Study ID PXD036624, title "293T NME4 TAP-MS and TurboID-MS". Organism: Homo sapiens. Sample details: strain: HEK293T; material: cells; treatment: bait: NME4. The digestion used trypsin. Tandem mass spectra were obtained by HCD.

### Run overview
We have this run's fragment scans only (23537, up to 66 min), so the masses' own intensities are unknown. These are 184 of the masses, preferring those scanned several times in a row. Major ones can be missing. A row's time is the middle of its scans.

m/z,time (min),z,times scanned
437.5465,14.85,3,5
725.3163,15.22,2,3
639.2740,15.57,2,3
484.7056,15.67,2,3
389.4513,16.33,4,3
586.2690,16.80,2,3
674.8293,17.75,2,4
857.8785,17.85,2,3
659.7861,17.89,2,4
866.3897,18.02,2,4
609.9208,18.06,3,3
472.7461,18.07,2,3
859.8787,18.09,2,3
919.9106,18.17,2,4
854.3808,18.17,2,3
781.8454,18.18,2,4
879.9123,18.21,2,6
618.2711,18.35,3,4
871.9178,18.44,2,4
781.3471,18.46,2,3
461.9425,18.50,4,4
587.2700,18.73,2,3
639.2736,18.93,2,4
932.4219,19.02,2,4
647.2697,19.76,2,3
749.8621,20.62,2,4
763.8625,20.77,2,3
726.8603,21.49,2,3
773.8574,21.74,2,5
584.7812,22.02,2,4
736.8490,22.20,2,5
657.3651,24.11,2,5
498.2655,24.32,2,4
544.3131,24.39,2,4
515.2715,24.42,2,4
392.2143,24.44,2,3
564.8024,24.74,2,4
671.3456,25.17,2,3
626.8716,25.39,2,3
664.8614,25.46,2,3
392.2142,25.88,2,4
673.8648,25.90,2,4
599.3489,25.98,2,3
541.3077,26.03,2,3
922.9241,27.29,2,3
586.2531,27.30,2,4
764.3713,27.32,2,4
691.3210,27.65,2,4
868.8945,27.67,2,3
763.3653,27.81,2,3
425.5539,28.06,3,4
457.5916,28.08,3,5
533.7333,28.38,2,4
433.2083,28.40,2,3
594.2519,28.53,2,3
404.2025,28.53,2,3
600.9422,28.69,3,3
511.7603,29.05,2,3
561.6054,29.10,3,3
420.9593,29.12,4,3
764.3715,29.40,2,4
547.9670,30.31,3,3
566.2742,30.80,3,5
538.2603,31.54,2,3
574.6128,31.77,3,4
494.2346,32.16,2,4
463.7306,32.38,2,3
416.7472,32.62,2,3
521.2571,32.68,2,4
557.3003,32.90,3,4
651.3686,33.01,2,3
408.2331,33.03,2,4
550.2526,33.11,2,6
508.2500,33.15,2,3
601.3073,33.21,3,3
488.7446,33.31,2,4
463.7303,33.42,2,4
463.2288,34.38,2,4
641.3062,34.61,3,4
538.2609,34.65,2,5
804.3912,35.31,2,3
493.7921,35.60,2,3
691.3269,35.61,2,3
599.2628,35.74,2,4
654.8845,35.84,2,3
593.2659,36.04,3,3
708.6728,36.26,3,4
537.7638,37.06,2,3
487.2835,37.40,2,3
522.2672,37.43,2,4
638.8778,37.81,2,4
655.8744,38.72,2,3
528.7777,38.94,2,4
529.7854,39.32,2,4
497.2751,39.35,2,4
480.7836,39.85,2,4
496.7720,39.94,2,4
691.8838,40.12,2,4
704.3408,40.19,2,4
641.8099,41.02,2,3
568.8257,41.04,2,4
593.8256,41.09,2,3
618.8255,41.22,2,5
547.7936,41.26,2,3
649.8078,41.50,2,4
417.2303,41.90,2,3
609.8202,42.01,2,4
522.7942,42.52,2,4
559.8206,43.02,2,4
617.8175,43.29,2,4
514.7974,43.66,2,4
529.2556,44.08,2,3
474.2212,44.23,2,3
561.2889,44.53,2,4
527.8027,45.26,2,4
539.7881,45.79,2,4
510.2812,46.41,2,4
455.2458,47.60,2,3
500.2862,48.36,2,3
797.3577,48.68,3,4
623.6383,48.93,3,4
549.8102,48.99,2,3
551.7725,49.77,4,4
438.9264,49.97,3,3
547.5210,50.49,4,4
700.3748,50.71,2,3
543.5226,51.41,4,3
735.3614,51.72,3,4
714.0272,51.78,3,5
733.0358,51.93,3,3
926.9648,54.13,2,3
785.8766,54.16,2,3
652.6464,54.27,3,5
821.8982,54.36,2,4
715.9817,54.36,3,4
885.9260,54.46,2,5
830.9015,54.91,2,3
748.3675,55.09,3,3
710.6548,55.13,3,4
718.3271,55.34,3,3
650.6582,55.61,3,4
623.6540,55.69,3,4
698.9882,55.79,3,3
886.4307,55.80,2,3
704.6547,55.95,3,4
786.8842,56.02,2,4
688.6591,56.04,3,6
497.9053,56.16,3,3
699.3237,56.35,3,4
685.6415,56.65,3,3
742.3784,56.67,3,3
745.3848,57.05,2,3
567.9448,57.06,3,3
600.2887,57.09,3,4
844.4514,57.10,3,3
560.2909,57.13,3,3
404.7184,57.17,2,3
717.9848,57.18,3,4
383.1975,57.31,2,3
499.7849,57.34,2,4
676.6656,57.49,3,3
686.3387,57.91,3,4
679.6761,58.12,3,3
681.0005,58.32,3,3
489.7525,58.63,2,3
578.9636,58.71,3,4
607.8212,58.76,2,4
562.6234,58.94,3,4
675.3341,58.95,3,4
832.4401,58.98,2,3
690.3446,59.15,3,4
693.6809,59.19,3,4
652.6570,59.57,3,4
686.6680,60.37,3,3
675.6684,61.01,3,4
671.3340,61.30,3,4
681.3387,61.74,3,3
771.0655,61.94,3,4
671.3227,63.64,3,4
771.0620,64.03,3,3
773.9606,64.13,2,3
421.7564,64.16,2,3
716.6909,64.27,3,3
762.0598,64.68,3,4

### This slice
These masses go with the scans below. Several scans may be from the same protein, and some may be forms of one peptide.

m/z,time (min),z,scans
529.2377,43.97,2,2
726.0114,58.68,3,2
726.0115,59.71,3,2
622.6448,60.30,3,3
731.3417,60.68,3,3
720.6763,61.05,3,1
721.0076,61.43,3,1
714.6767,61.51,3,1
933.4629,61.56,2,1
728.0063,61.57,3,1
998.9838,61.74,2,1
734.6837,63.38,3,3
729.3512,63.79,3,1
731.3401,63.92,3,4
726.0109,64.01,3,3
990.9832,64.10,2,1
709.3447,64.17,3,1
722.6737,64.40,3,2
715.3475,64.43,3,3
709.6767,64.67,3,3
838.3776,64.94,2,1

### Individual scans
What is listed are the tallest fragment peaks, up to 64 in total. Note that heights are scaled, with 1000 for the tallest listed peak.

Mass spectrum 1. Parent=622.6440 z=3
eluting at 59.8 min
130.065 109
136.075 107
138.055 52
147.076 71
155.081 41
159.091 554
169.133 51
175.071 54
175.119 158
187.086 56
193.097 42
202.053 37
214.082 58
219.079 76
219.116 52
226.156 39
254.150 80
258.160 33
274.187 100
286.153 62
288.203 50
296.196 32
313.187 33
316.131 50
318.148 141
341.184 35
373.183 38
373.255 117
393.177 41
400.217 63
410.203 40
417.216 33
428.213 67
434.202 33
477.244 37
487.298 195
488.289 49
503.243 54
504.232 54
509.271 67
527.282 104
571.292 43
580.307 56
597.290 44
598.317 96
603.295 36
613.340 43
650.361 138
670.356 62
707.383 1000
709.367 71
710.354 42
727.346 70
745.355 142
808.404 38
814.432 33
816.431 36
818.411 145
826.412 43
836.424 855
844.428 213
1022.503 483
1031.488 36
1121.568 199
Proposed peptide: SSGPVVAM[+15.9949]VWEGYNVVR
Estimated confidence: high, 99%
Source protein: Nucleoside diphosphate kinase, mitochondrial (NME4, O00746)
Labelled peaks:
* 136.08 = imm(Y)
* 147.08 = a2
* 155.08 = int GP
* 159.09 = imm(W)
* 175.07 = b2
* 175.12 = y1
* 214.08 = b3-H2O
* 219.08 = int AM[+15.9949]
* 254.15 = int GPV
* 258.16 = int VW-CO
* 274.19 = y2
* 286.15 = int VW
* 296.20 = int PVV
* 313.19 = int NVV
* 316.13 = int WE
* 318.15 = int VAM[+15.9949]
* 341.18 = int SGPV
* 373.26 = y3
* 400.22 = a5
* 410.20 = b5-H2O
* 417.22 = int VVAM[+15.9949]
* 428.21 = b5
* 434.20 = int GYNV
* 487.30 = y4
* 503.24 = y8-NH3^2
* 509.27 = b6-H2O
* 527.28 = b6
* 580.31 = b7-H2O
* 598.32 = b7
* 613.34 = int PVVAM[+15.9949]V
* 650.36 = y5
* 707.38 = y6
* 727.35 = b8-H2O
* 745.36 = b8
* 816.43 = a9
* 818.41 = y7-H2O
* 826.41 = b9-H2O
* 836.42 = y7
* 844.43 = b9
* 1022.50 = y8
* 1121.57 = y9

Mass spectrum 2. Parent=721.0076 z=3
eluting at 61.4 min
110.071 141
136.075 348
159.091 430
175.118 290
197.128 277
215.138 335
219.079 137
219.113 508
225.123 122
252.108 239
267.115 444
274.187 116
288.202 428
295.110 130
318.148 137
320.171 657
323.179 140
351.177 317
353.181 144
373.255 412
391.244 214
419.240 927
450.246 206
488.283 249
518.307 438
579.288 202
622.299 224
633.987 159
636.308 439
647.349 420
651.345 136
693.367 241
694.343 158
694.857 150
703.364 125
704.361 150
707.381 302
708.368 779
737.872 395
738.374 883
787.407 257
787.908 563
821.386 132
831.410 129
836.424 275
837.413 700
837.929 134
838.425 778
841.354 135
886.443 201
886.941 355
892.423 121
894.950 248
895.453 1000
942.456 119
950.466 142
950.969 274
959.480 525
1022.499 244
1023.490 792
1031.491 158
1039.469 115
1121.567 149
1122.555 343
Relative to scan 1, the neutral mass is about 295.09 Da heavier. Shared peaks include that scan's y1, y2 and y3.
Proposed peptide: YMSSGPVVAM[+15.9949]VWEGYN[+0.9840]VVR
Estimated confidence: high, 99%
Source protein: Nucleoside diphosphate kinase, mitochondrial (NME4, O00746)
Labelled peaks:
* 136.08 = imm(Y)
* 159.09 = imm(W)
* 175.12 = y1
* 267.12 = a2
* 274.19 = y2
* 295.11 = b2
* 318.15 = int VAM[+15.9949]
* 373.26 = y3
* 488.28 = y4
* 651.35 = y5
* 708.37 = y6
* 821.39 = b8
* 837.41 = y7
* 837.93 = y15-H2O^2
* 892.42 = b9
* 1023.49 = y8
* 1039.47 = b10
* 1122.56 = y9

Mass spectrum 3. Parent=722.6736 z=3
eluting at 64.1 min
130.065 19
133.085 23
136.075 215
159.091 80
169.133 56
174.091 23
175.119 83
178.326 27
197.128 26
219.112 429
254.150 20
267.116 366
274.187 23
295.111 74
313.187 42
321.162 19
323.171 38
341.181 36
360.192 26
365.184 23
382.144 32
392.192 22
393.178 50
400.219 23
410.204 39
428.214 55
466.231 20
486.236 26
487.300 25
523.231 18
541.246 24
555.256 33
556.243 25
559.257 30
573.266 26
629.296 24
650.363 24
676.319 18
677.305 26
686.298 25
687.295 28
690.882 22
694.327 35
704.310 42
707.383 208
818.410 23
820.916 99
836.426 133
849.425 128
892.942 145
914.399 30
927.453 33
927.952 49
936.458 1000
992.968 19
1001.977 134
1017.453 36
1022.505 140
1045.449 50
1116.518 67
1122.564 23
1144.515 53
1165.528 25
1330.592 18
Proposed peptide: none found

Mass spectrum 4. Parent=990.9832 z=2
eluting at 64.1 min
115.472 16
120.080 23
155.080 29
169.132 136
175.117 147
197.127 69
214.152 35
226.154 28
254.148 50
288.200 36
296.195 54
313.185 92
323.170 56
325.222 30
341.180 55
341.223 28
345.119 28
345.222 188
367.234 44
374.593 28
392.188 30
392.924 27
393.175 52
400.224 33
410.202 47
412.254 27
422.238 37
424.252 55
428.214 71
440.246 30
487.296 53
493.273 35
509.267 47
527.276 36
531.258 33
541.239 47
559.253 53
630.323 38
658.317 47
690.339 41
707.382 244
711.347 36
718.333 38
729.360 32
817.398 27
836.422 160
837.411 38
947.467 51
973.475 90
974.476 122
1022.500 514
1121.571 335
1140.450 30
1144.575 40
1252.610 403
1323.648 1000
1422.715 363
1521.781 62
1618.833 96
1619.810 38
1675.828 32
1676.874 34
Compared with scan 1, the neutral mass is about 115.04 Da heavier. Recurring here: scan 1's y1, y4, y6, y7, y8 and y9.
Proposed peptide: MSSGPVVAMVWEGYNVVR
Estimated confidence: high, 99%
Source protein: Nucleoside diphosphate kinase, mitochondrial (NME4, O00746)
Labelled peaks:
* 155.08 = int GP
* 169.13 = int PV-CO
* 175.12 = y1
* 197.13 = int PV
* 254.15 = int GPV
* 296.20 = int PVV
* 313.19 = int NVV
* 341.18 = int SGPV
* 345.12 = b4-H2O
* 367.23 = int PVVA
* 487.30 = y4
* 531.26 = a6
* 541.24 = b6-H2O
* 559.25 = b6
* 630.32 = a7
* 658.32 = b7
* 707.38 = y6
* 711.35 = b8-H2O
* 729.36 = b8
* 836.42 = y7
* 1022.50 = y8
* 1121.57 = y9
* 1252.61 = y10
* 1323.65 = y11
* 1422.72 = y12
* 1521.78 = y13
* 1618.83 = y14

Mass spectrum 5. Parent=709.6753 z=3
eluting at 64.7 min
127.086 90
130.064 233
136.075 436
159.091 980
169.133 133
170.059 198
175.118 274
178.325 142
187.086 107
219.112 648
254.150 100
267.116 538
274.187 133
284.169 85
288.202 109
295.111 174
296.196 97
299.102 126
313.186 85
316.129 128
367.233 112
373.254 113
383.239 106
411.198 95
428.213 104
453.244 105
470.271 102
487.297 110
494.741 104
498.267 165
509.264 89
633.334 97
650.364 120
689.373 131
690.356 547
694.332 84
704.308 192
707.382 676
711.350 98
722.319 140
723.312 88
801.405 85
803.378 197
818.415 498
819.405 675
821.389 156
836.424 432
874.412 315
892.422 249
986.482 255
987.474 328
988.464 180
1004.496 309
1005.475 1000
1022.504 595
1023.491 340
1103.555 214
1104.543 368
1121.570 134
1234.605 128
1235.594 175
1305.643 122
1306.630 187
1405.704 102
Proposed peptide: not identified

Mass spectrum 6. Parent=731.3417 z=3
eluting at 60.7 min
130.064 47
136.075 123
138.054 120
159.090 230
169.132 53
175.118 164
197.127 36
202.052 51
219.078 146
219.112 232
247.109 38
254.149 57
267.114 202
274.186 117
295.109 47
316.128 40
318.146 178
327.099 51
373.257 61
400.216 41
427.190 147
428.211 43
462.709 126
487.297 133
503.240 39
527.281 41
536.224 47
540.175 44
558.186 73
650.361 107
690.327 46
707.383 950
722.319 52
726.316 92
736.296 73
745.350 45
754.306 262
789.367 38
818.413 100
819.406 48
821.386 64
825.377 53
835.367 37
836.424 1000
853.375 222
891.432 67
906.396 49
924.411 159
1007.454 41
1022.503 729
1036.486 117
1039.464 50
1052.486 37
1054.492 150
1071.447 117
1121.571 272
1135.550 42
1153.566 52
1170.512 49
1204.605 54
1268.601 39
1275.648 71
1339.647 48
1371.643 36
Compared with scan 2, the neutral mass is about 31.00 Da heavier. The peaks in common include scan 2's y1, y2 and y3.
Proposed peptide: YM[+31.9898]SSGPVVAM[+15.9949]VWEGYNVVR
Estimated confidence: fairly high, 85%
Source protein: Nucleoside diphosphate kinase, mitochondrial (NME4, O00746)
Labelled peaks:
* 136.08 = imm(Y)
* 159.09 = imm(W)
* 169.13 = int PV-CO
* 175.12 = y1
* 197.13 = int PV
* 219.08 = int AM[+15.9949]
* 247.11 = int M[+15.9949]V
* 254.15 = int GPV
* 274.19 = y2
* 316.13 = int WE
* 318.15 = int VAM[+15.9949]
* 327.10 = b2
* 373.26 = y3
* 487.30 = y4
* 503.24 = y8-NH3^2
* 540.18 = b5-H2O
* 558.19 = b5
* 650.36 = y5
* 707.38 = y6
* 726.32 = a7
* 736.30 = b7-H2O
* 754.31 = b7
* 818.41 = y7-H2O
* 825.38 = a8
* 835.37 = b8-H2O
* 836.42 = y7
* 853.38 = b8
* 906.40 = b9-H2O
* 924.41 = b9
* 1007.45 = b10-CH4SO
* 1022.50 = y8
* 1071.45 = b10
* 1121.57 = y9
* 1170.51 = b11
* 1204.61 = y10-CH4SO
* 1268.60 = y10
* 1275.65 = y11-CH4SO
* 1339.65 = y11

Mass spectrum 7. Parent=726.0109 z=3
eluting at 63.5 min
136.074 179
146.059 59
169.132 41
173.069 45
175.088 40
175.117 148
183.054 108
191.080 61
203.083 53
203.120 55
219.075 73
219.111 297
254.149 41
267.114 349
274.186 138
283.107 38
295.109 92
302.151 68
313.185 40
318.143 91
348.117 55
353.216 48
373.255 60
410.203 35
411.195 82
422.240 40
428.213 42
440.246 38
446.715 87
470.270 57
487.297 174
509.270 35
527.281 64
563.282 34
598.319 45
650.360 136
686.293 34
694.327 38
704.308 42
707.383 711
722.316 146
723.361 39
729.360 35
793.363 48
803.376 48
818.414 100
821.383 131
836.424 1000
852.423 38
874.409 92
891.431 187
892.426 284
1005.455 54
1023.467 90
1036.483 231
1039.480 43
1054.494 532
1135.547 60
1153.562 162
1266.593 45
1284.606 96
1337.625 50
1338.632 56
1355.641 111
Relative to scan 6, the neutral mass is about 15.99 Da lighter. Shared peaks include that scan's y1, y2, y3, y4, y5, y6 and y7.
Proposed peptide: YMSSGPVVAMVW[+31.9898]EGYNVVR
Estimated confidence: fairly high, 90%
Source protein: Nucleoside diphosphate kinase, mitochondrial (NME4, O00746)
Labelled peaks:
* 136.07 = imm(Y)
* 175.09 = int AM-CO
* 175.12 = y1
* 203.08 = int AM
* 254.15 = int GPV
* 267.11 = a2
* 274.19 = y2
* 295.11 = b2
* 302.15 = int VAM
* 313.19 = int NVV
* 318.14 = int VW[+31.9898]
* 348.12 = int W[+31.9898]E
* 353.22 = int GPVV
* 373.26 = y3
* 410.20 = y7-NH3^2
* 470.27 = y4-NH3
* 487.30 = y4
* 650.36 = y5
* 704.31 = b7-H2O
* 707.38 = y6
* 722.32 = b7
* 803.38 = b8-H2O
* 818.41 = y7-H2O
* 821.38 = b8
* 836.42 = y7
* 874.41 = b9-H2O
* 892.43 = b9
* 1005.46 = b10-H2O
* 1023.47 = b10
* 1036.48 = y8-H2O
* 1054.49 = y8
* 1135.55 = y9-H2O
* 1153.56 = y9
* 1266.59 = y10-H2O
* 1284.61 = y10
* 1337.63 = y11-H2O
* 1338.63 = y11-H2O M+1
* 1355.64 = y11

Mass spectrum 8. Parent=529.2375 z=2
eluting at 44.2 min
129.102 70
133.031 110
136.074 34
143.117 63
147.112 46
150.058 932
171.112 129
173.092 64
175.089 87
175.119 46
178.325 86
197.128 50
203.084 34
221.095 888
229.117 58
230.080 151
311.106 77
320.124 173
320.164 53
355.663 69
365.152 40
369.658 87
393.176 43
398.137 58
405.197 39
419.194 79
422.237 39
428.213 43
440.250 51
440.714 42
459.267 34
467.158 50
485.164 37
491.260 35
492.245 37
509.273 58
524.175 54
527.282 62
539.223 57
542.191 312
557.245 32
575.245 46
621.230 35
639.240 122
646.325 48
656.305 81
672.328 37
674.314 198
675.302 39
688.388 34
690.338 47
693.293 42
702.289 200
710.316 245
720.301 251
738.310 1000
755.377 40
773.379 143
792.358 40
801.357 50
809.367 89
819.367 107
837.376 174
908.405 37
Proposed peptide: YM[+15.9949]SSGPVVAM
Estimated confidence: high, 99%
Source protein: Nucleoside diphosphate kinase, mitochondrial (NME4, O00746)
Labelled peaks:
* 136.07 = imm(Y)
* 143.12 = int VA-CO
* 150.06 = y1
* 171.11 = int VA
* 197.13 = int PV
* 203.08 = y2-H2O
* 221.10 = y2
* 311.11 = b2
* 320.16 = y3
* 398.14 = b3
* 467.16 = b4-H2O
* 485.16 = b4
* 524.18 = b5-H2O
* 542.19 = b5
* 575.25 = b6-CH4SO
* 621.23 = b6-H2O
* 639.24 = b6
* 674.31 = b7-CH4SO
* 710.32 = a7
* 720.30 = b7-H2O
* 738.31 = b7
* 773.38 = b8-CH4SO
* 819.37 = b8-H2O
* 837.38 = b8
* 908.41 = b9

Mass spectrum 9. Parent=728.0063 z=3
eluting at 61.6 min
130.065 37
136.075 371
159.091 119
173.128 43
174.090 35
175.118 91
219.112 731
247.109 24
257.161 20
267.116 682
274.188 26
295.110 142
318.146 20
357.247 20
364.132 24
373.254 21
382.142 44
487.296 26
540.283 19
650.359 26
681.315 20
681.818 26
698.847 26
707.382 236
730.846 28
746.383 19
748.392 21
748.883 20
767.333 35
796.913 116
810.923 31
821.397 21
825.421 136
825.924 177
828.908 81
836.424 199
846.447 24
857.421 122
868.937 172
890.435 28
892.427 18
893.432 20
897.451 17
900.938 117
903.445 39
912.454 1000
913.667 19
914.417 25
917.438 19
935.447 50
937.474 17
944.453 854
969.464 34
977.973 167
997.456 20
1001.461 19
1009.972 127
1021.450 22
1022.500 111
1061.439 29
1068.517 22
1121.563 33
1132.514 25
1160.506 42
Proposed peptide: no confident match

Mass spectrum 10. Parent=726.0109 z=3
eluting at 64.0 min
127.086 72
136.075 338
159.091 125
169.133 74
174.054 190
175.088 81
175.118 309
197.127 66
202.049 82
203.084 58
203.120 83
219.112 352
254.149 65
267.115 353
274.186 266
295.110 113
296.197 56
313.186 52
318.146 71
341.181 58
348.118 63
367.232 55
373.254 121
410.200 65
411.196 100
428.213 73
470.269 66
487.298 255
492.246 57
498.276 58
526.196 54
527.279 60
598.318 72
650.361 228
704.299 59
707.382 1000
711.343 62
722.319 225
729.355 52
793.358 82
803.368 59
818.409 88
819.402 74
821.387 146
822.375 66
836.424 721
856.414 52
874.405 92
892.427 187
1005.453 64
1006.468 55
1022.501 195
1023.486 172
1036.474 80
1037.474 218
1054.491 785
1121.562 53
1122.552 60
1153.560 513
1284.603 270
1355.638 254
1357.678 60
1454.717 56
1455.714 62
Same precursor as scan 7. The peaks in common include scan 7's y4, y5, y6, y7, y8, y9, y10 and y11.
Proposed peptide: YMSSGPVVAMVW[+31.9898]EGYNVVR
Estimated confidence: fairly high, 90%
Source protein: Nucleoside diphosphate kinase, mitochondrial (NME4, O00746)
Labelled peaks:
* 136.08 = imm(Y)
* 159.09 = imm(W)
* 169.13 = int PV-CO
* 175.09 = int AM-CO
* 175.12 = y1
* 197.13 = int PV
* 203.08 = int AM
* 254.15 = int GPV
* 267.12 = a2
* 274.19 = y2
* 295.11 = b2
* 296.20 = int PVV
* 313.19 = int NVV
* 318.15 = int VW[+31.9898]
* 341.18 = int SGPV
* 348.12 = int W[+31.9898]E
* 367.23 = int PVVA
* 373.25 = y3
* 410.20 = y7-NH3^2
* 470.27 = y4-NH3
* 487.30 = y4
* 498.28 = int PVVAM
* 526.20 = b5
* 650.36 = y5
* 704.30 = b7-H2O
* 707.38 = y6
* 722.32 = b7
* 803.37 = b8-H2O
* 818.41 = y7-H2O
* 819.40 = y7-NH3
* 821.39 = b8
* 836.42 = y7
* 874.41 = b9-H2O
* 892.43 = b9
* 1005.45 = b10-H2O
* 1036.47 = y8-H2O
* 1037.47 = y8-NH3
* 1054.49 = y8
* 1153.56 = y9
* 1284.60 = y10
* 1355.64 = y11
* 1454.72 = y12
* 1455.71 = y12 M+1

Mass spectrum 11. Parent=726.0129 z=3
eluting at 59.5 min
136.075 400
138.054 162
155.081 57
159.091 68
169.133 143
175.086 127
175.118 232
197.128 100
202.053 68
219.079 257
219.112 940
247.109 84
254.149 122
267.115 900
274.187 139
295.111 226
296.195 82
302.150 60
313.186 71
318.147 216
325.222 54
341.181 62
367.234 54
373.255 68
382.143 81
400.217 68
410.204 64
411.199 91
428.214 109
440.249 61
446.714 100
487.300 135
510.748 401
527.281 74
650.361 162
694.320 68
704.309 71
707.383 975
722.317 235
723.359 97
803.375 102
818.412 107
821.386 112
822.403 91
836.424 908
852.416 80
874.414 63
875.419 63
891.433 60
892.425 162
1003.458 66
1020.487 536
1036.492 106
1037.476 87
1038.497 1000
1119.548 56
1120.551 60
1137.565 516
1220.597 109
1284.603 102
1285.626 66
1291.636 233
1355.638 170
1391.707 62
Compared with scan 2, the neutral mass is about 15.02 Da heavier. Shared peaks include that scan's b2, b8, b9, y1, y2 and y3. Shifted by that mass: scan 2's y8 to 1038.50, y9 to 1137.57.
Proposed peptide: YMSSGPVVAM[+15.9949]VW[+15.9949]EGYNVVR
Estimated confidence: medium, 75%
Source protein: Nucleoside diphosphate kinase, mitochondrial (NME4, O00746), if the peptide is right
Labelled peaks:
* 136.08 = imm(Y)
* 155.08 = int GP
* 159.09 = imm(W)
* 169.13 = int PV-CO
* 175.12 = y1
* 197.13 = int PV
* 219.08 = int MS
* 247.11 = int M[+15.9949]V
* 254.15 = int GPV
* 267.12 = a2
* 274.19 = y2
* 295.11 = b2
* 296.20 = int PVV
* 302.15 = int VW[+15.9949]
* 313.19 = int NVV
* 318.15 = int VAM[+15.9949]
* 341.18 = int SGPV
* 367.23 = int PVVA
* 373.26 = y3
* 382.14 = b3
* 410.20 = y7-NH3^2
* 487.30 = y4
* 510.75 = y8-H2O^2
* 650.36 = y5
* 694.32 = a7
* 704.31 = b7-H2O
* 707.38 = y6
* 722.32 = b7
* 803.38 = b8-H2O
* 818.41 = y7-H2O
* 821.39 = b8
* 836.42 = y7
* 874.41 = b9-H2O
* 875.42 = b9-H2O M+1
* 892.43 = b9
* 1020.49 = y8-H2O
* 1038.50 = y8
* 1119.55 = y9-H2O
* 1120.55 = y9-H2O M+1
* 1137.57 = y9
* 1220.60 = y10-CH4SO
* 1284.60 = y10
* 1291.64 = y11-CH4SO
* 1355.64 = y11

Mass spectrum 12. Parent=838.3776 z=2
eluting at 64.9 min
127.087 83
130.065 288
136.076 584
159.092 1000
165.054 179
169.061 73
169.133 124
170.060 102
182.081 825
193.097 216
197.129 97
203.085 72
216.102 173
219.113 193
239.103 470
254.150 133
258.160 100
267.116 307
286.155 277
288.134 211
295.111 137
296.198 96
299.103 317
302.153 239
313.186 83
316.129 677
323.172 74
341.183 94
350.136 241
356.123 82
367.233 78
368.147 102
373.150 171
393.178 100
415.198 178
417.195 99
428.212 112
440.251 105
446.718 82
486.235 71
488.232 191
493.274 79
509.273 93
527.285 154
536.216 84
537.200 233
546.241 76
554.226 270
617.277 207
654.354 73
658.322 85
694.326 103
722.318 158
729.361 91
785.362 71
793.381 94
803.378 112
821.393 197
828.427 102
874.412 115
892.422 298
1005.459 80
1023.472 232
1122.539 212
Against scan 7, the neutral mass is about 500.27 Da lighter. Shared peaks include that scan's b2, b7, b8, b9 and b10. Shifted by that mass: scan 7's y8 to 554.23 (y4 here).
Proposed peptide: YMSSGPVVAMVWEGY
Estimated confidence: high, 99%
Source protein: Nucleoside diphosphate kinase, mitochondrial (NME4, O00746)
Labelled peaks:
* 136.08 = imm(Y)
* 159.09 = imm(W)
* 169.13 = int PV-CO
* 182.08 = y1
* 197.13 = int PV
* 203.09 = int AM
* 239.10 = y2
* 254.15 = int GPV
* 258.16 = int VW-CO
* 267.12 = a2
* 286.16 = int VW
* 288.13 = int WE-CO
* 295.11 = b2
* 296.20 = int PVV
* 302.15 = int VAM
* 316.13 = int WE
* 341.18 = int SGPV
* 350.14 = y3-H2O
* 367.23 = int PVVA
* 368.15 = y3
* 373.15 = int WEG
* 415.20 = int VWE
* 417.20 = int MVW
* 488.23 = int AMVW
* 536.22 = y4-H2O
* 546.24 = int MVWE
* 554.23 = y4
* 694.33 = a7
* 722.32 = b7
* 803.38 = b8-H2O
* 821.39 = b8
* 874.41 = b9-H2O
* 892.42 = b9
* 1005.46 = b10-H2O
* 1023.47 = b10
* 1122.54 = b11

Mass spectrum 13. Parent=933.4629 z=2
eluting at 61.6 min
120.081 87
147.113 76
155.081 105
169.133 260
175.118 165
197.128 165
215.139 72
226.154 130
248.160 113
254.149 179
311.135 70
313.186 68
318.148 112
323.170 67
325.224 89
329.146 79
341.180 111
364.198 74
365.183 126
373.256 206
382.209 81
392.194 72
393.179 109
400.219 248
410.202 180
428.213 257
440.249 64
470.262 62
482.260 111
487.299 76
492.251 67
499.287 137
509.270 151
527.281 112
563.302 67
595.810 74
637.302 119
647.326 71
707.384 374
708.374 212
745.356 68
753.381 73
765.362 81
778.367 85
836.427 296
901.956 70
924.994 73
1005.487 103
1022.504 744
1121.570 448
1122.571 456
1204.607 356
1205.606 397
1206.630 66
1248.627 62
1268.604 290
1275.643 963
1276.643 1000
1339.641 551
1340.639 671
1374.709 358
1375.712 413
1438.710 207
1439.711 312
Same neutral mass as scan 1, at another charge, but 2 min later. Shared peaks include that scan's b8, y1, y3, y4, y6, y7, y8 and y9.
Proposed peptide: SSGPVVAM[+15.9949]VWEGYNVVR
Estimated confidence: high, 99%
Source protein: Nucleoside diphosphate kinase, mitochondrial (NME4, O00746)
Labelled peaks:
* 175.12 = y1
* 254.15 = int GPV
* 311.14 = b4-H2O
* 313.19 = int NVV
* 318.15 = int VAM[+15.9949]
* 329.15 = b4
* 341.18 = int SGPV
* 373.26 = y3
* 400.22 = a5
* 410.20 = b5-H2O
* 428.21 = b5
* 487.30 = y4
* 499.29 = a6
* 509.27 = b6-H2O
* 527.28 = b6
* 707.38 = y6
* 745.36 = b8
* 836.43 = y7
* 1005.49 = y8-NH3
* 1022.50 = y8
* 1121.57 = y9
* 1122.57 = y9 M+1
* 1204.61 = y10-CH4SO
* 1205.61 = y10-CH4SO M+1
* 1268.60 = y10
* 1275.64 = y11-CH4SO
* 1276.64 = y11-CH4SO M+1
* 1339.64 = y11
* 1340.64 = y11 M+1
* 1374.71 = y12-CH4SO
* 1375.71 = y12-CH4SO M+1
* 1438.71 = y12
* 1439.71 = y12 M+1

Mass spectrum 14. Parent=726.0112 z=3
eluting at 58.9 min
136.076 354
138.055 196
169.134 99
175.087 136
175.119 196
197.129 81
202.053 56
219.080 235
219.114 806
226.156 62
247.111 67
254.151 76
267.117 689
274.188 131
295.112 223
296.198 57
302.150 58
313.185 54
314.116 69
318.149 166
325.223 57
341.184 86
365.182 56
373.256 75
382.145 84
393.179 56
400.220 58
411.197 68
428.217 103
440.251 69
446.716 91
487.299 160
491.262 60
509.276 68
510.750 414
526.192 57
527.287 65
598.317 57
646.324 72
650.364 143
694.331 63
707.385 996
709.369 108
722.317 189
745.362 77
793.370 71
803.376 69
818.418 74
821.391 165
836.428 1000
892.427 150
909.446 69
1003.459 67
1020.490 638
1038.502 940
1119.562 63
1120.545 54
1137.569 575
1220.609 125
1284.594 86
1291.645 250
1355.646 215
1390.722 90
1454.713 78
Against scan 2, this peptide measures about 15.01 Da heavier. Recurring here: that scan's b2, b8, b9, y1, y2 and y3. Moved by the same mass: scan 2's y8 to 1038.50, y9 to 1137.57.
Proposed peptide: YMSSGPVVAM[+15.9949]VW[+15.9949]EGYNVVR
Estimated confidence: fairly high, 90%
Source protein: Nucleoside diphosphate kinase, mitochondrial (NME4, O00746)
Labelled peaks:
* 136.08 = imm(Y)
* 169.13 = int PV-CO
* 175.12 = y1
* 197.13 = int PV
* 219.08 = int MS
* 247.11 = int M[+15.9949]V
* 254.15 = int GPV
* 267.12 = a2
* 274.19 = y2
* 295.11 = b2
* 296.20 = int PVV
* 302.15 = int VW[+15.9949]
* 313.19 = int NVV
* 318.15 = int VAM[+15.9949]
* 341.18 = int SGPV
* 373.26 = y3
* 382.15 = b3
* 487.30 = y4
* 510.75 = y8-H2O^2
* 526.19 = b5
* 650.36 = y5
* 707.39 = y6
* 722.32 = b7
* 803.38 = b8-H2O
* 818.42 = y7-H2O
* 821.39 = b8
* 836.43 = y7
* 892.43 = b9
* 1020.49 = y8-H2O
* 1038.50 = y8
* 1119.56 = y9-H2O
* 1120.55 = y9-NH3
* 1137.57 = y9
* 1220.61 = y10-CH4SO
* 1291.65 = y11-CH4SO
* 1355.65 = y11
* 1390.72 = y12-CH4SO
* 1454.71 = y12

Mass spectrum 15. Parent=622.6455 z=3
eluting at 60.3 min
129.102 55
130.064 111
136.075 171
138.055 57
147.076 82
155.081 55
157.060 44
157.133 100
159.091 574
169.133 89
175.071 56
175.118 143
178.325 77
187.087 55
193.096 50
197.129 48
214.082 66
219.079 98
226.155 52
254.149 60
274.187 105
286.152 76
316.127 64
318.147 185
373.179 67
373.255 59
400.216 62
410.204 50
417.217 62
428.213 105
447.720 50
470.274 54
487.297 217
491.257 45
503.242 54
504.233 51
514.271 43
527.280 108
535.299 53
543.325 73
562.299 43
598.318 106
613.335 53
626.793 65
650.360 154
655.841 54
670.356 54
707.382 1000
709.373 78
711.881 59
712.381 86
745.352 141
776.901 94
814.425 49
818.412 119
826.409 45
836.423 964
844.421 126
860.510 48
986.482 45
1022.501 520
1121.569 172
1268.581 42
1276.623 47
Same neutral mass as scan 13, in a different charge state. The peaks in common include scan 13's b8, y1, y3, y4, y6, y7, y8 and y9.
Proposed peptide: SSGPVVAM[+15.9949]VWEGYNVVR
Estimated confidence: high, 99%
Source protein: Nucleoside diphosphate kinase, mitochondrial (NME4, O00746)
Labelled peaks:
* 136.08 = imm(Y)
* 147.08 = a2
* 155.08 = int GP
* 157.06 = b2-H2O
* 159.09 = imm(W)
* 169.13 = int PV-CO
* 175.07 = b2
* 175.12 = y1
* 197.13 = int PV
* 214.08 = b3-H2O
* 219.08 = int AM[+15.9949]
* 254.15 = int GPV
* 274.19 = y2
* 286.15 = int VW
* 316.13 = int WE
* 318.15 = int VAM[+15.9949]
* 373.26 = y3
* 400.22 = a5
* 410.20 = b5-H2O
* 417.22 = int VVAM[+15.9949]
* 428.21 = b5
* 470.27 = y4-NH3
* 487.30 = y4
* 503.24 = y8-NH3^2
* 514.27 = int PVVAM[+15.9949]
* 527.28 = b6
* 598.32 = b7
* 613.34 = int PVVAM[+15.9949]V
* 650.36 = y5
* 707.38 = y6
* 745.35 = b8
* 818.41 = y7-H2O
* 826.41 = b9-H2O
* 836.42 = y7
* 844.42 = b9
* 1022.50 = y8
* 1121.57 = y9

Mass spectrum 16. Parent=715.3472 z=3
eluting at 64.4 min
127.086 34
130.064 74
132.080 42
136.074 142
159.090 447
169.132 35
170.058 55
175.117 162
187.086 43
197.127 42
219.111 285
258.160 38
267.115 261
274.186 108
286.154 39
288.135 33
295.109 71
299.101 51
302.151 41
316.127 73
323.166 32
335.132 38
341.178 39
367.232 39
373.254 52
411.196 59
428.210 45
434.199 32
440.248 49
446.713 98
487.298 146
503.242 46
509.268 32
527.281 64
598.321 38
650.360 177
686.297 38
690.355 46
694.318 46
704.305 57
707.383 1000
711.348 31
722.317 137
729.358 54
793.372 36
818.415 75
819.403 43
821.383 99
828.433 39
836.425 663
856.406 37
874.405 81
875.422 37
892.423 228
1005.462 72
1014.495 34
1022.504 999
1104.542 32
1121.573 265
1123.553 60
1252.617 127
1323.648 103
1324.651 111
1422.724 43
Against scan 7, the neutral mass is about 31.99 Da lighter. Recurring here: that scan's b9, y1, y2, y3, y4, y5, y6 and y7. Moved by the same mass: scan 7's y8 to 1022.50, y9 to 1121.57, y10 to 1252.62, y11 to 1323.65.
Proposed peptide: YMSSGPVVAMVWEGYNVVR
Estimated confidence: high, 99%
Source protein: Nucleoside diphosphate kinase, mitochondrial (NME4, O00746)
Labelled peaks:
* 136.07 = imm(Y)
* 159.09 = imm(W)
* 169.13 = int PV-CO
* 175.12 = y1
* 197.13 = int PV
* 258.16 = int VW-CO
* 267.12 = a2
* 274.19 = y2
* 286.15 = int VW
* 288.14 = int WE-CO
* 295.11 = b2
* 302.15 = int VAM
* 316.13 = int WE
* 335.13 = int GYN
* 367.23 = int PVVA
* 373.25 = y3
* 434.20 = int GYNV
* 487.30 = y4
* 503.24 = y8-NH3^2
* 650.36 = y5
* 690.36 = y6-NH3
* 694.32 = a7
* 704.31 = b7-H2O
* 707.38 = y6
* 722.32 = b7
* 818.42 = y7-H2O
* 819.40 = y7-NH3
* 821.38 = b8
* 836.43 = y7
* 874.41 = b9-H2O
* 892.42 = b9
* 1005.46 = b10-H2O
* 1022.50 = y8
* 1121.57 = y9
* 1252.62 = y10
* 1323.65 = y11
* 1324.65 = y11 M+1
* 1422.72 = y12

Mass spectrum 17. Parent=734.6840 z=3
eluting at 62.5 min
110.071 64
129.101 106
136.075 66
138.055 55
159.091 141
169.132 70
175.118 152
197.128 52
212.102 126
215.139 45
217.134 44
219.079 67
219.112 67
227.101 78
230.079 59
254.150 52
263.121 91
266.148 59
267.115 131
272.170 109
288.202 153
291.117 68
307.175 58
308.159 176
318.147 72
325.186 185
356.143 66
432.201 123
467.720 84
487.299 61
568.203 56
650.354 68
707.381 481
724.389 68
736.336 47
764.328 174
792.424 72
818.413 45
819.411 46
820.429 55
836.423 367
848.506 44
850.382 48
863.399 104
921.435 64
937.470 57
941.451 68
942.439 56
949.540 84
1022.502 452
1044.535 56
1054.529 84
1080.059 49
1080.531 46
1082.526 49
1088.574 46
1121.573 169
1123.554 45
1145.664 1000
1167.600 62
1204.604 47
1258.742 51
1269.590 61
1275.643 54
Relative to scan 14, the neutral mass is about 26.02 Da heavier. Recurring here: scan 14's y1, y4, y5, y6 and y7.
Proposed peptide: [+42.0106]-YMSSGPVVAM[+15.9949]VWEGYNVVR
Estimated confidence: medium, 70%
Source protein: Nucleoside diphosphate kinase, mitochondrial (NME4, O00746), if the peptide is right
Labelled peaks:
* 136.08 = imm(Y)
* 159.09 = imm(W)
* 175.12 = y1
* 254.15 = int GPV
* 318.15 = int VAM[+15.9949]
* 487.30 = y4
* 568.20 = b5
* 650.35 = y5
* 707.38 = y6
* 736.34 = a7
* 764.33 = b7
* 818.41 = y7-H2O
* 819.41 = y7-NH3
* 836.42 = y7
* 863.40 = b8
* 1022.50 = y8
* 1121.57 = y9
* 1204.60 = y10-CH4SO
* 1275.64 = y11-CH4SO

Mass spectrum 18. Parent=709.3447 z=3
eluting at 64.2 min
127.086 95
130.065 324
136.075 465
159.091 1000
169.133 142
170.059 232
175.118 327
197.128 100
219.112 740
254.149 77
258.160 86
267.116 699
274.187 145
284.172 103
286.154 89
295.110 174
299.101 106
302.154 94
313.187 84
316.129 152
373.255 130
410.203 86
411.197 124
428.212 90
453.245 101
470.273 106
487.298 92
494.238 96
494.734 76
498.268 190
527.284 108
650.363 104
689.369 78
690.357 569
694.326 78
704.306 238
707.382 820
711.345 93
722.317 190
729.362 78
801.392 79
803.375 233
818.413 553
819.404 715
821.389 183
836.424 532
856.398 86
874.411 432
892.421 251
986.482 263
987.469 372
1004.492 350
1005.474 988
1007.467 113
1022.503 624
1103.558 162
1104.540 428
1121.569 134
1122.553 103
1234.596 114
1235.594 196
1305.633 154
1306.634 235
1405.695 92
Proposed peptide: not identified

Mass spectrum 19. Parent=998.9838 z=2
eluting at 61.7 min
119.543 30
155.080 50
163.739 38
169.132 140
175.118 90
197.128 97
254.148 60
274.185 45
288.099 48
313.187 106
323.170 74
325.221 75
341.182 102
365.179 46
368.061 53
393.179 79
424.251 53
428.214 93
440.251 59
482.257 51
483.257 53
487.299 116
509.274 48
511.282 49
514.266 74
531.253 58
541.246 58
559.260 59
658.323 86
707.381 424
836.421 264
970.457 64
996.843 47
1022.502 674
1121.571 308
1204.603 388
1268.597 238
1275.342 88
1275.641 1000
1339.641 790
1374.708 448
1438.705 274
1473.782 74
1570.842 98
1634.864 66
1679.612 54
Against scan 4, the neutral mass is about 16.00 Da heavier. Shared peaks include scan 4's b6, b7, y1, y4, y6, y7, y8 and y9. Shifted by that mass: scan 4's y10 to 1268.60, y11 to 1339.64, y12 to 1438.71, y14 to 1634.86.
Proposed peptide: MSSGPVVAM[+15.9949]VWEGYNVVR
Estimated confidence: high, 99%
Source protein: Nucleoside diphosphate kinase, mitochondrial (NME4, O00746)
Labelled peaks:
* 155.08 = int GP
* 169.13 = int PV-CO
* 175.12 = y1
* 197.13 = int PV
* 254.15 = int GPV
* 274.19 = y2
* 288.10 = b3-H2O
* 313.19 = int NVV
* 341.18 = int SGPV
* 487.30 = y4
* 514.27 = int PVVAM[+15.9949]
* 541.25 = b6-H2O
* 559.26 = b6
* 658.32 = b7
* 707.38 = y6
* 836.42 = y7
* 1022.50 = y8
* 1121.57 = y9
* 1204.60 = y10-CH4SO
* 1268.60 = y10
* 1275.64 = y11-CH4SO
* 1339.64 = y11
* 1374.71 = y12-CH4SO
* 1438.71 = y12
* 1473.78 = y13-CH4SO
* 1570.84 = y14-CH4SO
* 1634.86 = y14

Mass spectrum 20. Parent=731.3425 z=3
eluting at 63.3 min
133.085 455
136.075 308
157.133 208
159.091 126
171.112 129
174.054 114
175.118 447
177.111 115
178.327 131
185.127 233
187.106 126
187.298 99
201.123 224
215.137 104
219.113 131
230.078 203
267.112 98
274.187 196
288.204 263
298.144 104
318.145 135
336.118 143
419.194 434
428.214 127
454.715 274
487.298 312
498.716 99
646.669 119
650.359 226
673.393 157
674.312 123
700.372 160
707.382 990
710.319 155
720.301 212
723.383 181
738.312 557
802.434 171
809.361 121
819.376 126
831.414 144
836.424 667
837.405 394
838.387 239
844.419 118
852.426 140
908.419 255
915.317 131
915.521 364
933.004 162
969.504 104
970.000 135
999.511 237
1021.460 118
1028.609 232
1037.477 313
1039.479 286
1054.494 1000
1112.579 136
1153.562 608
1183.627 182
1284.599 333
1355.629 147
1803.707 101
Same precursor as scan 6, but 3 min later. A modification may sit on another residue here, which would move the fragments between the two sites. The peaks in common include that scan's y1, y2, y4, y5, y6 and y7.
Proposed peptide: YM[+15.9949]SSGPVVAMVW[+31.9898]EGYNVVR
Estimated confidence: fairly high, 85%
Source protein: Nucleoside diphosphate kinase, mitochondrial (NME4, O00746)
Labelled peaks:
* 136.08 = imm(Y)
* 159.09 = imm(W)
* 171.11 = int VA
* 175.12 = y1
* 274.19 = y2
* 318.15 = int VW[+31.9898]
* 487.30 = y4
* 650.36 = y5
* 674.31 = b7-CH4SO
* 707.38 = y6
* 710.32 = a7
* 720.30 = b7-H2O
* 738.31 = b7
* 819.38 = b8-H2O
* 836.42 = y7
* 844.42 = b9-CH4SO
* 908.42 = b9
* 1037.48 = y8-NH3
* 1054.49 = y8
* 1153.56 = y9
* 1284.60 = y10
* 1355.63 = y11

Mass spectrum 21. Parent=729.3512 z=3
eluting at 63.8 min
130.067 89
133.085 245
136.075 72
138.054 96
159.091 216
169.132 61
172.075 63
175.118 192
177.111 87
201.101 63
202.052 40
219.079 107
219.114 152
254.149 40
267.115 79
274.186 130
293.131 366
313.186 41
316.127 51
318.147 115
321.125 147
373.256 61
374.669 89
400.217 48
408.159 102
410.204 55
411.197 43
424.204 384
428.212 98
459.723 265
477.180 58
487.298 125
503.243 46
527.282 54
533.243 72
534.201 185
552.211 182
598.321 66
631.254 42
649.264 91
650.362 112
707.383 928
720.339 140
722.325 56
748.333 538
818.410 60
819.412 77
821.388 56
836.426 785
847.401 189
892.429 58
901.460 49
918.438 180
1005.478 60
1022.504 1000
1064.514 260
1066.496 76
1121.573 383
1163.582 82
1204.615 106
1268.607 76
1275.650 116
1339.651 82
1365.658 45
Against scan 14, the neutral mass is about 10.02 Da heavier. Recurring here: scan 14's y1, y2, y3, y4, y5, y6 and y7.
Proposed peptide: [+26.0157]-YMSSGPVVAM[+15.9949]VWEGYNVVR
Estimated confidence: medium, 65%
Source protein: Nucleoside diphosphate kinase, mitochondrial (NME4, O00746), if the peptide is right
Labelled peaks:
* 136.08 = imm(Y)
* 159.09 = imm(W)
* 175.12 = y1
* 219.08 = int MS
* 254.15 = int GPV
* 274.19 = y2
* 293.13 = a2
* 313.19 = int NVV
* 316.13 = int WE
* 318.15 = int VAM[+15.9949]
* 321.13 = b2
* 373.26 = y3
* 408.16 = b3
* 410.20 = y7-NH3^2
* 477.18 = b4-H2O
* 487.30 = y4
* 503.24 = y8-NH3^2
* 534.20 = b5-H2O
* 552.21 = b5
* 631.25 = b6-H2O
* 649.26 = b6
* 650.36 = y5
* 707.38 = y6
* 720.34 = a7
* 748.33 = b7
* 818.41 = y7-H2O
* 836.43 = y7
* 847.40 = b8
* 918.44 = b9
* 1005.48 = y8-NH3
* 1022.50 = y8
* 1121.57 = y9
* 1204.62 = y10-CH4SO
* 1268.61 = y10
* 1275.65 = y11-CH4SO
* 1339.65 = y11

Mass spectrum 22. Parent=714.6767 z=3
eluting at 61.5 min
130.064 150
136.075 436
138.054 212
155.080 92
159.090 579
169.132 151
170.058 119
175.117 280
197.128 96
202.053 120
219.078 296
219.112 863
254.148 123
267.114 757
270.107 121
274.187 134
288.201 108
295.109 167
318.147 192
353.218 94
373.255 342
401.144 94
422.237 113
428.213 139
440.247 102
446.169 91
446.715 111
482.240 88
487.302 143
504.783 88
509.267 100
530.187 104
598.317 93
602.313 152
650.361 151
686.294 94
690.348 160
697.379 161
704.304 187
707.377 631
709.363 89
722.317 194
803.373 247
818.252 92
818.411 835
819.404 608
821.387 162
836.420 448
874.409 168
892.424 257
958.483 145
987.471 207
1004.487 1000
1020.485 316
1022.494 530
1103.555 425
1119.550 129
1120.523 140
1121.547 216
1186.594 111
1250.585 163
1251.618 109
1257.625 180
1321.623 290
Proposed peptide: no confident match

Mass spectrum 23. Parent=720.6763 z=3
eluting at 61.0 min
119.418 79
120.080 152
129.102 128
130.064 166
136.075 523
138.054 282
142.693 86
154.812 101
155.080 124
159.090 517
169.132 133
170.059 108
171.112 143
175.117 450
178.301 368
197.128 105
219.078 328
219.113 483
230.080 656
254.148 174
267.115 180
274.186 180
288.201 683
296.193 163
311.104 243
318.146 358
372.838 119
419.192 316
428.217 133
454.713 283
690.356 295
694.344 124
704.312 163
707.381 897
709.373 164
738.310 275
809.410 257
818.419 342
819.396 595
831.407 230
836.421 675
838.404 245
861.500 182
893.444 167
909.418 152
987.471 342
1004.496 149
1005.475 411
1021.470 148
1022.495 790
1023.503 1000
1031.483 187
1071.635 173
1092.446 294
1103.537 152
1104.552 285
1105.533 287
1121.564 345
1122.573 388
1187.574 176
Against scan 14, the neutral mass is about 16.00 Da lighter. Recurring here: scan 14's y1, y2, y6 and y7. Moved by the same mass: that scan's y8 to 1022.50, y9 to 1121.56.
Proposed peptide: YM[+15.9949]SSGPVVAMVWEGYNVVR
Estimated confidence: fairly high, 90%
Source protein: Nucleoside diphosphate kinase, mitochondrial (NME4, O00746)
Labelled peaks:
* 136.08 = imm(Y)
* 159.09 = imm(W)
* 175.12 = y1
* 254.15 = int GPV
* 274.19 = y2
* 296.19 = int PVV
* 311.10 = b2
* 690.36 = y6-NH3
* 707.38 = y6
* 738.31 = b7
* 818.42 = y7-H2O
* 819.40 = y7-NH3
* 836.42 = y7
* 1004.50 = y8-H2O
* 1005.48 = y8-NH3
* 1022.50 = y8
* 1023.50 = y8 M+1
* 1104.55 = y9-NH3
* 1121.56 = y9
* 1122.57 = y9 M+1

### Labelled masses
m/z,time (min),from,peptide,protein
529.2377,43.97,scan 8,YM[+15.9949]SSGPVVAM,NME4
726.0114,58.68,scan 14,YMSSGPVVAM[+15.9949]VW[+15.9949]EGYNVVR,NME4
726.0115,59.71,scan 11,YMSSGPVVAM[+15.9949]VW[+15.9949]EGYNVVR (uncertain),"NME4, if the peptide is right"
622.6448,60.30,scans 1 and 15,SSGPVVAM[+15.9949]VWEGYNVVR,NME4
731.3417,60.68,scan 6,YM[+31.9898]SSGPVVAM[+15.9949]VWEGYNVVR,NME4
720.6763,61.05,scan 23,YM[+15.9949]SSGPVVAMVWEGYNVVR,NME4
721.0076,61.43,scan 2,YMSSGPVVAM[+15.9949]VWEGYN[+0.9840]VVR,NME4
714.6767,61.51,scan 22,unlabelled,-
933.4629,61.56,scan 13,SSGPVVAM[+15.9949]VWEGYNVVR,NME4
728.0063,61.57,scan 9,unlabelled,-
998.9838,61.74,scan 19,MSSGPVVAM[+15.9949]VWEGYNVVR,NME4
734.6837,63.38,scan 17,[+42.0106]-YMSSGPVVAM[+15.9949]VWEGYNVVR (uncertain),"NME4, if the peptide is right"
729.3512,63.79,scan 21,[+26.0157]-YMSSGPVVAM[+15.9949]VWEGYNVVR (uncertain),"NME4, if the peptide is right"
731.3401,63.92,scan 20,YM[+15.9949]SSGPVVAMVW[+31.9898]EGYNVVR,NME4
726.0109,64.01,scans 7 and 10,YMSSGPVVAMVW[+31.9898]EGYNVVR,NME4
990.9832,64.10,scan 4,MSSGPVVAMVWEGYNVVR,NME4
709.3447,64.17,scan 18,unlabelled,-
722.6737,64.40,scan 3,unlabelled,-
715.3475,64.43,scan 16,YMSSGPVVAMVWEGYNVVR,NME4
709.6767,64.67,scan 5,unlabelled,-
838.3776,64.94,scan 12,YMSSGPVVAMVWEGY,NME4

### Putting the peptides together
- Scans 1, 2, 4, 6, 7, 8, 10, 12, 13, 14, 15, 16, 19, 20 and 23: 5 peptides of Nucleoside diphosphate kinase, mitochondrial (NME4, O00746). These scans cover residues 100-118 of its 187 residues. Scans 11, 17 and 21 may belong here too.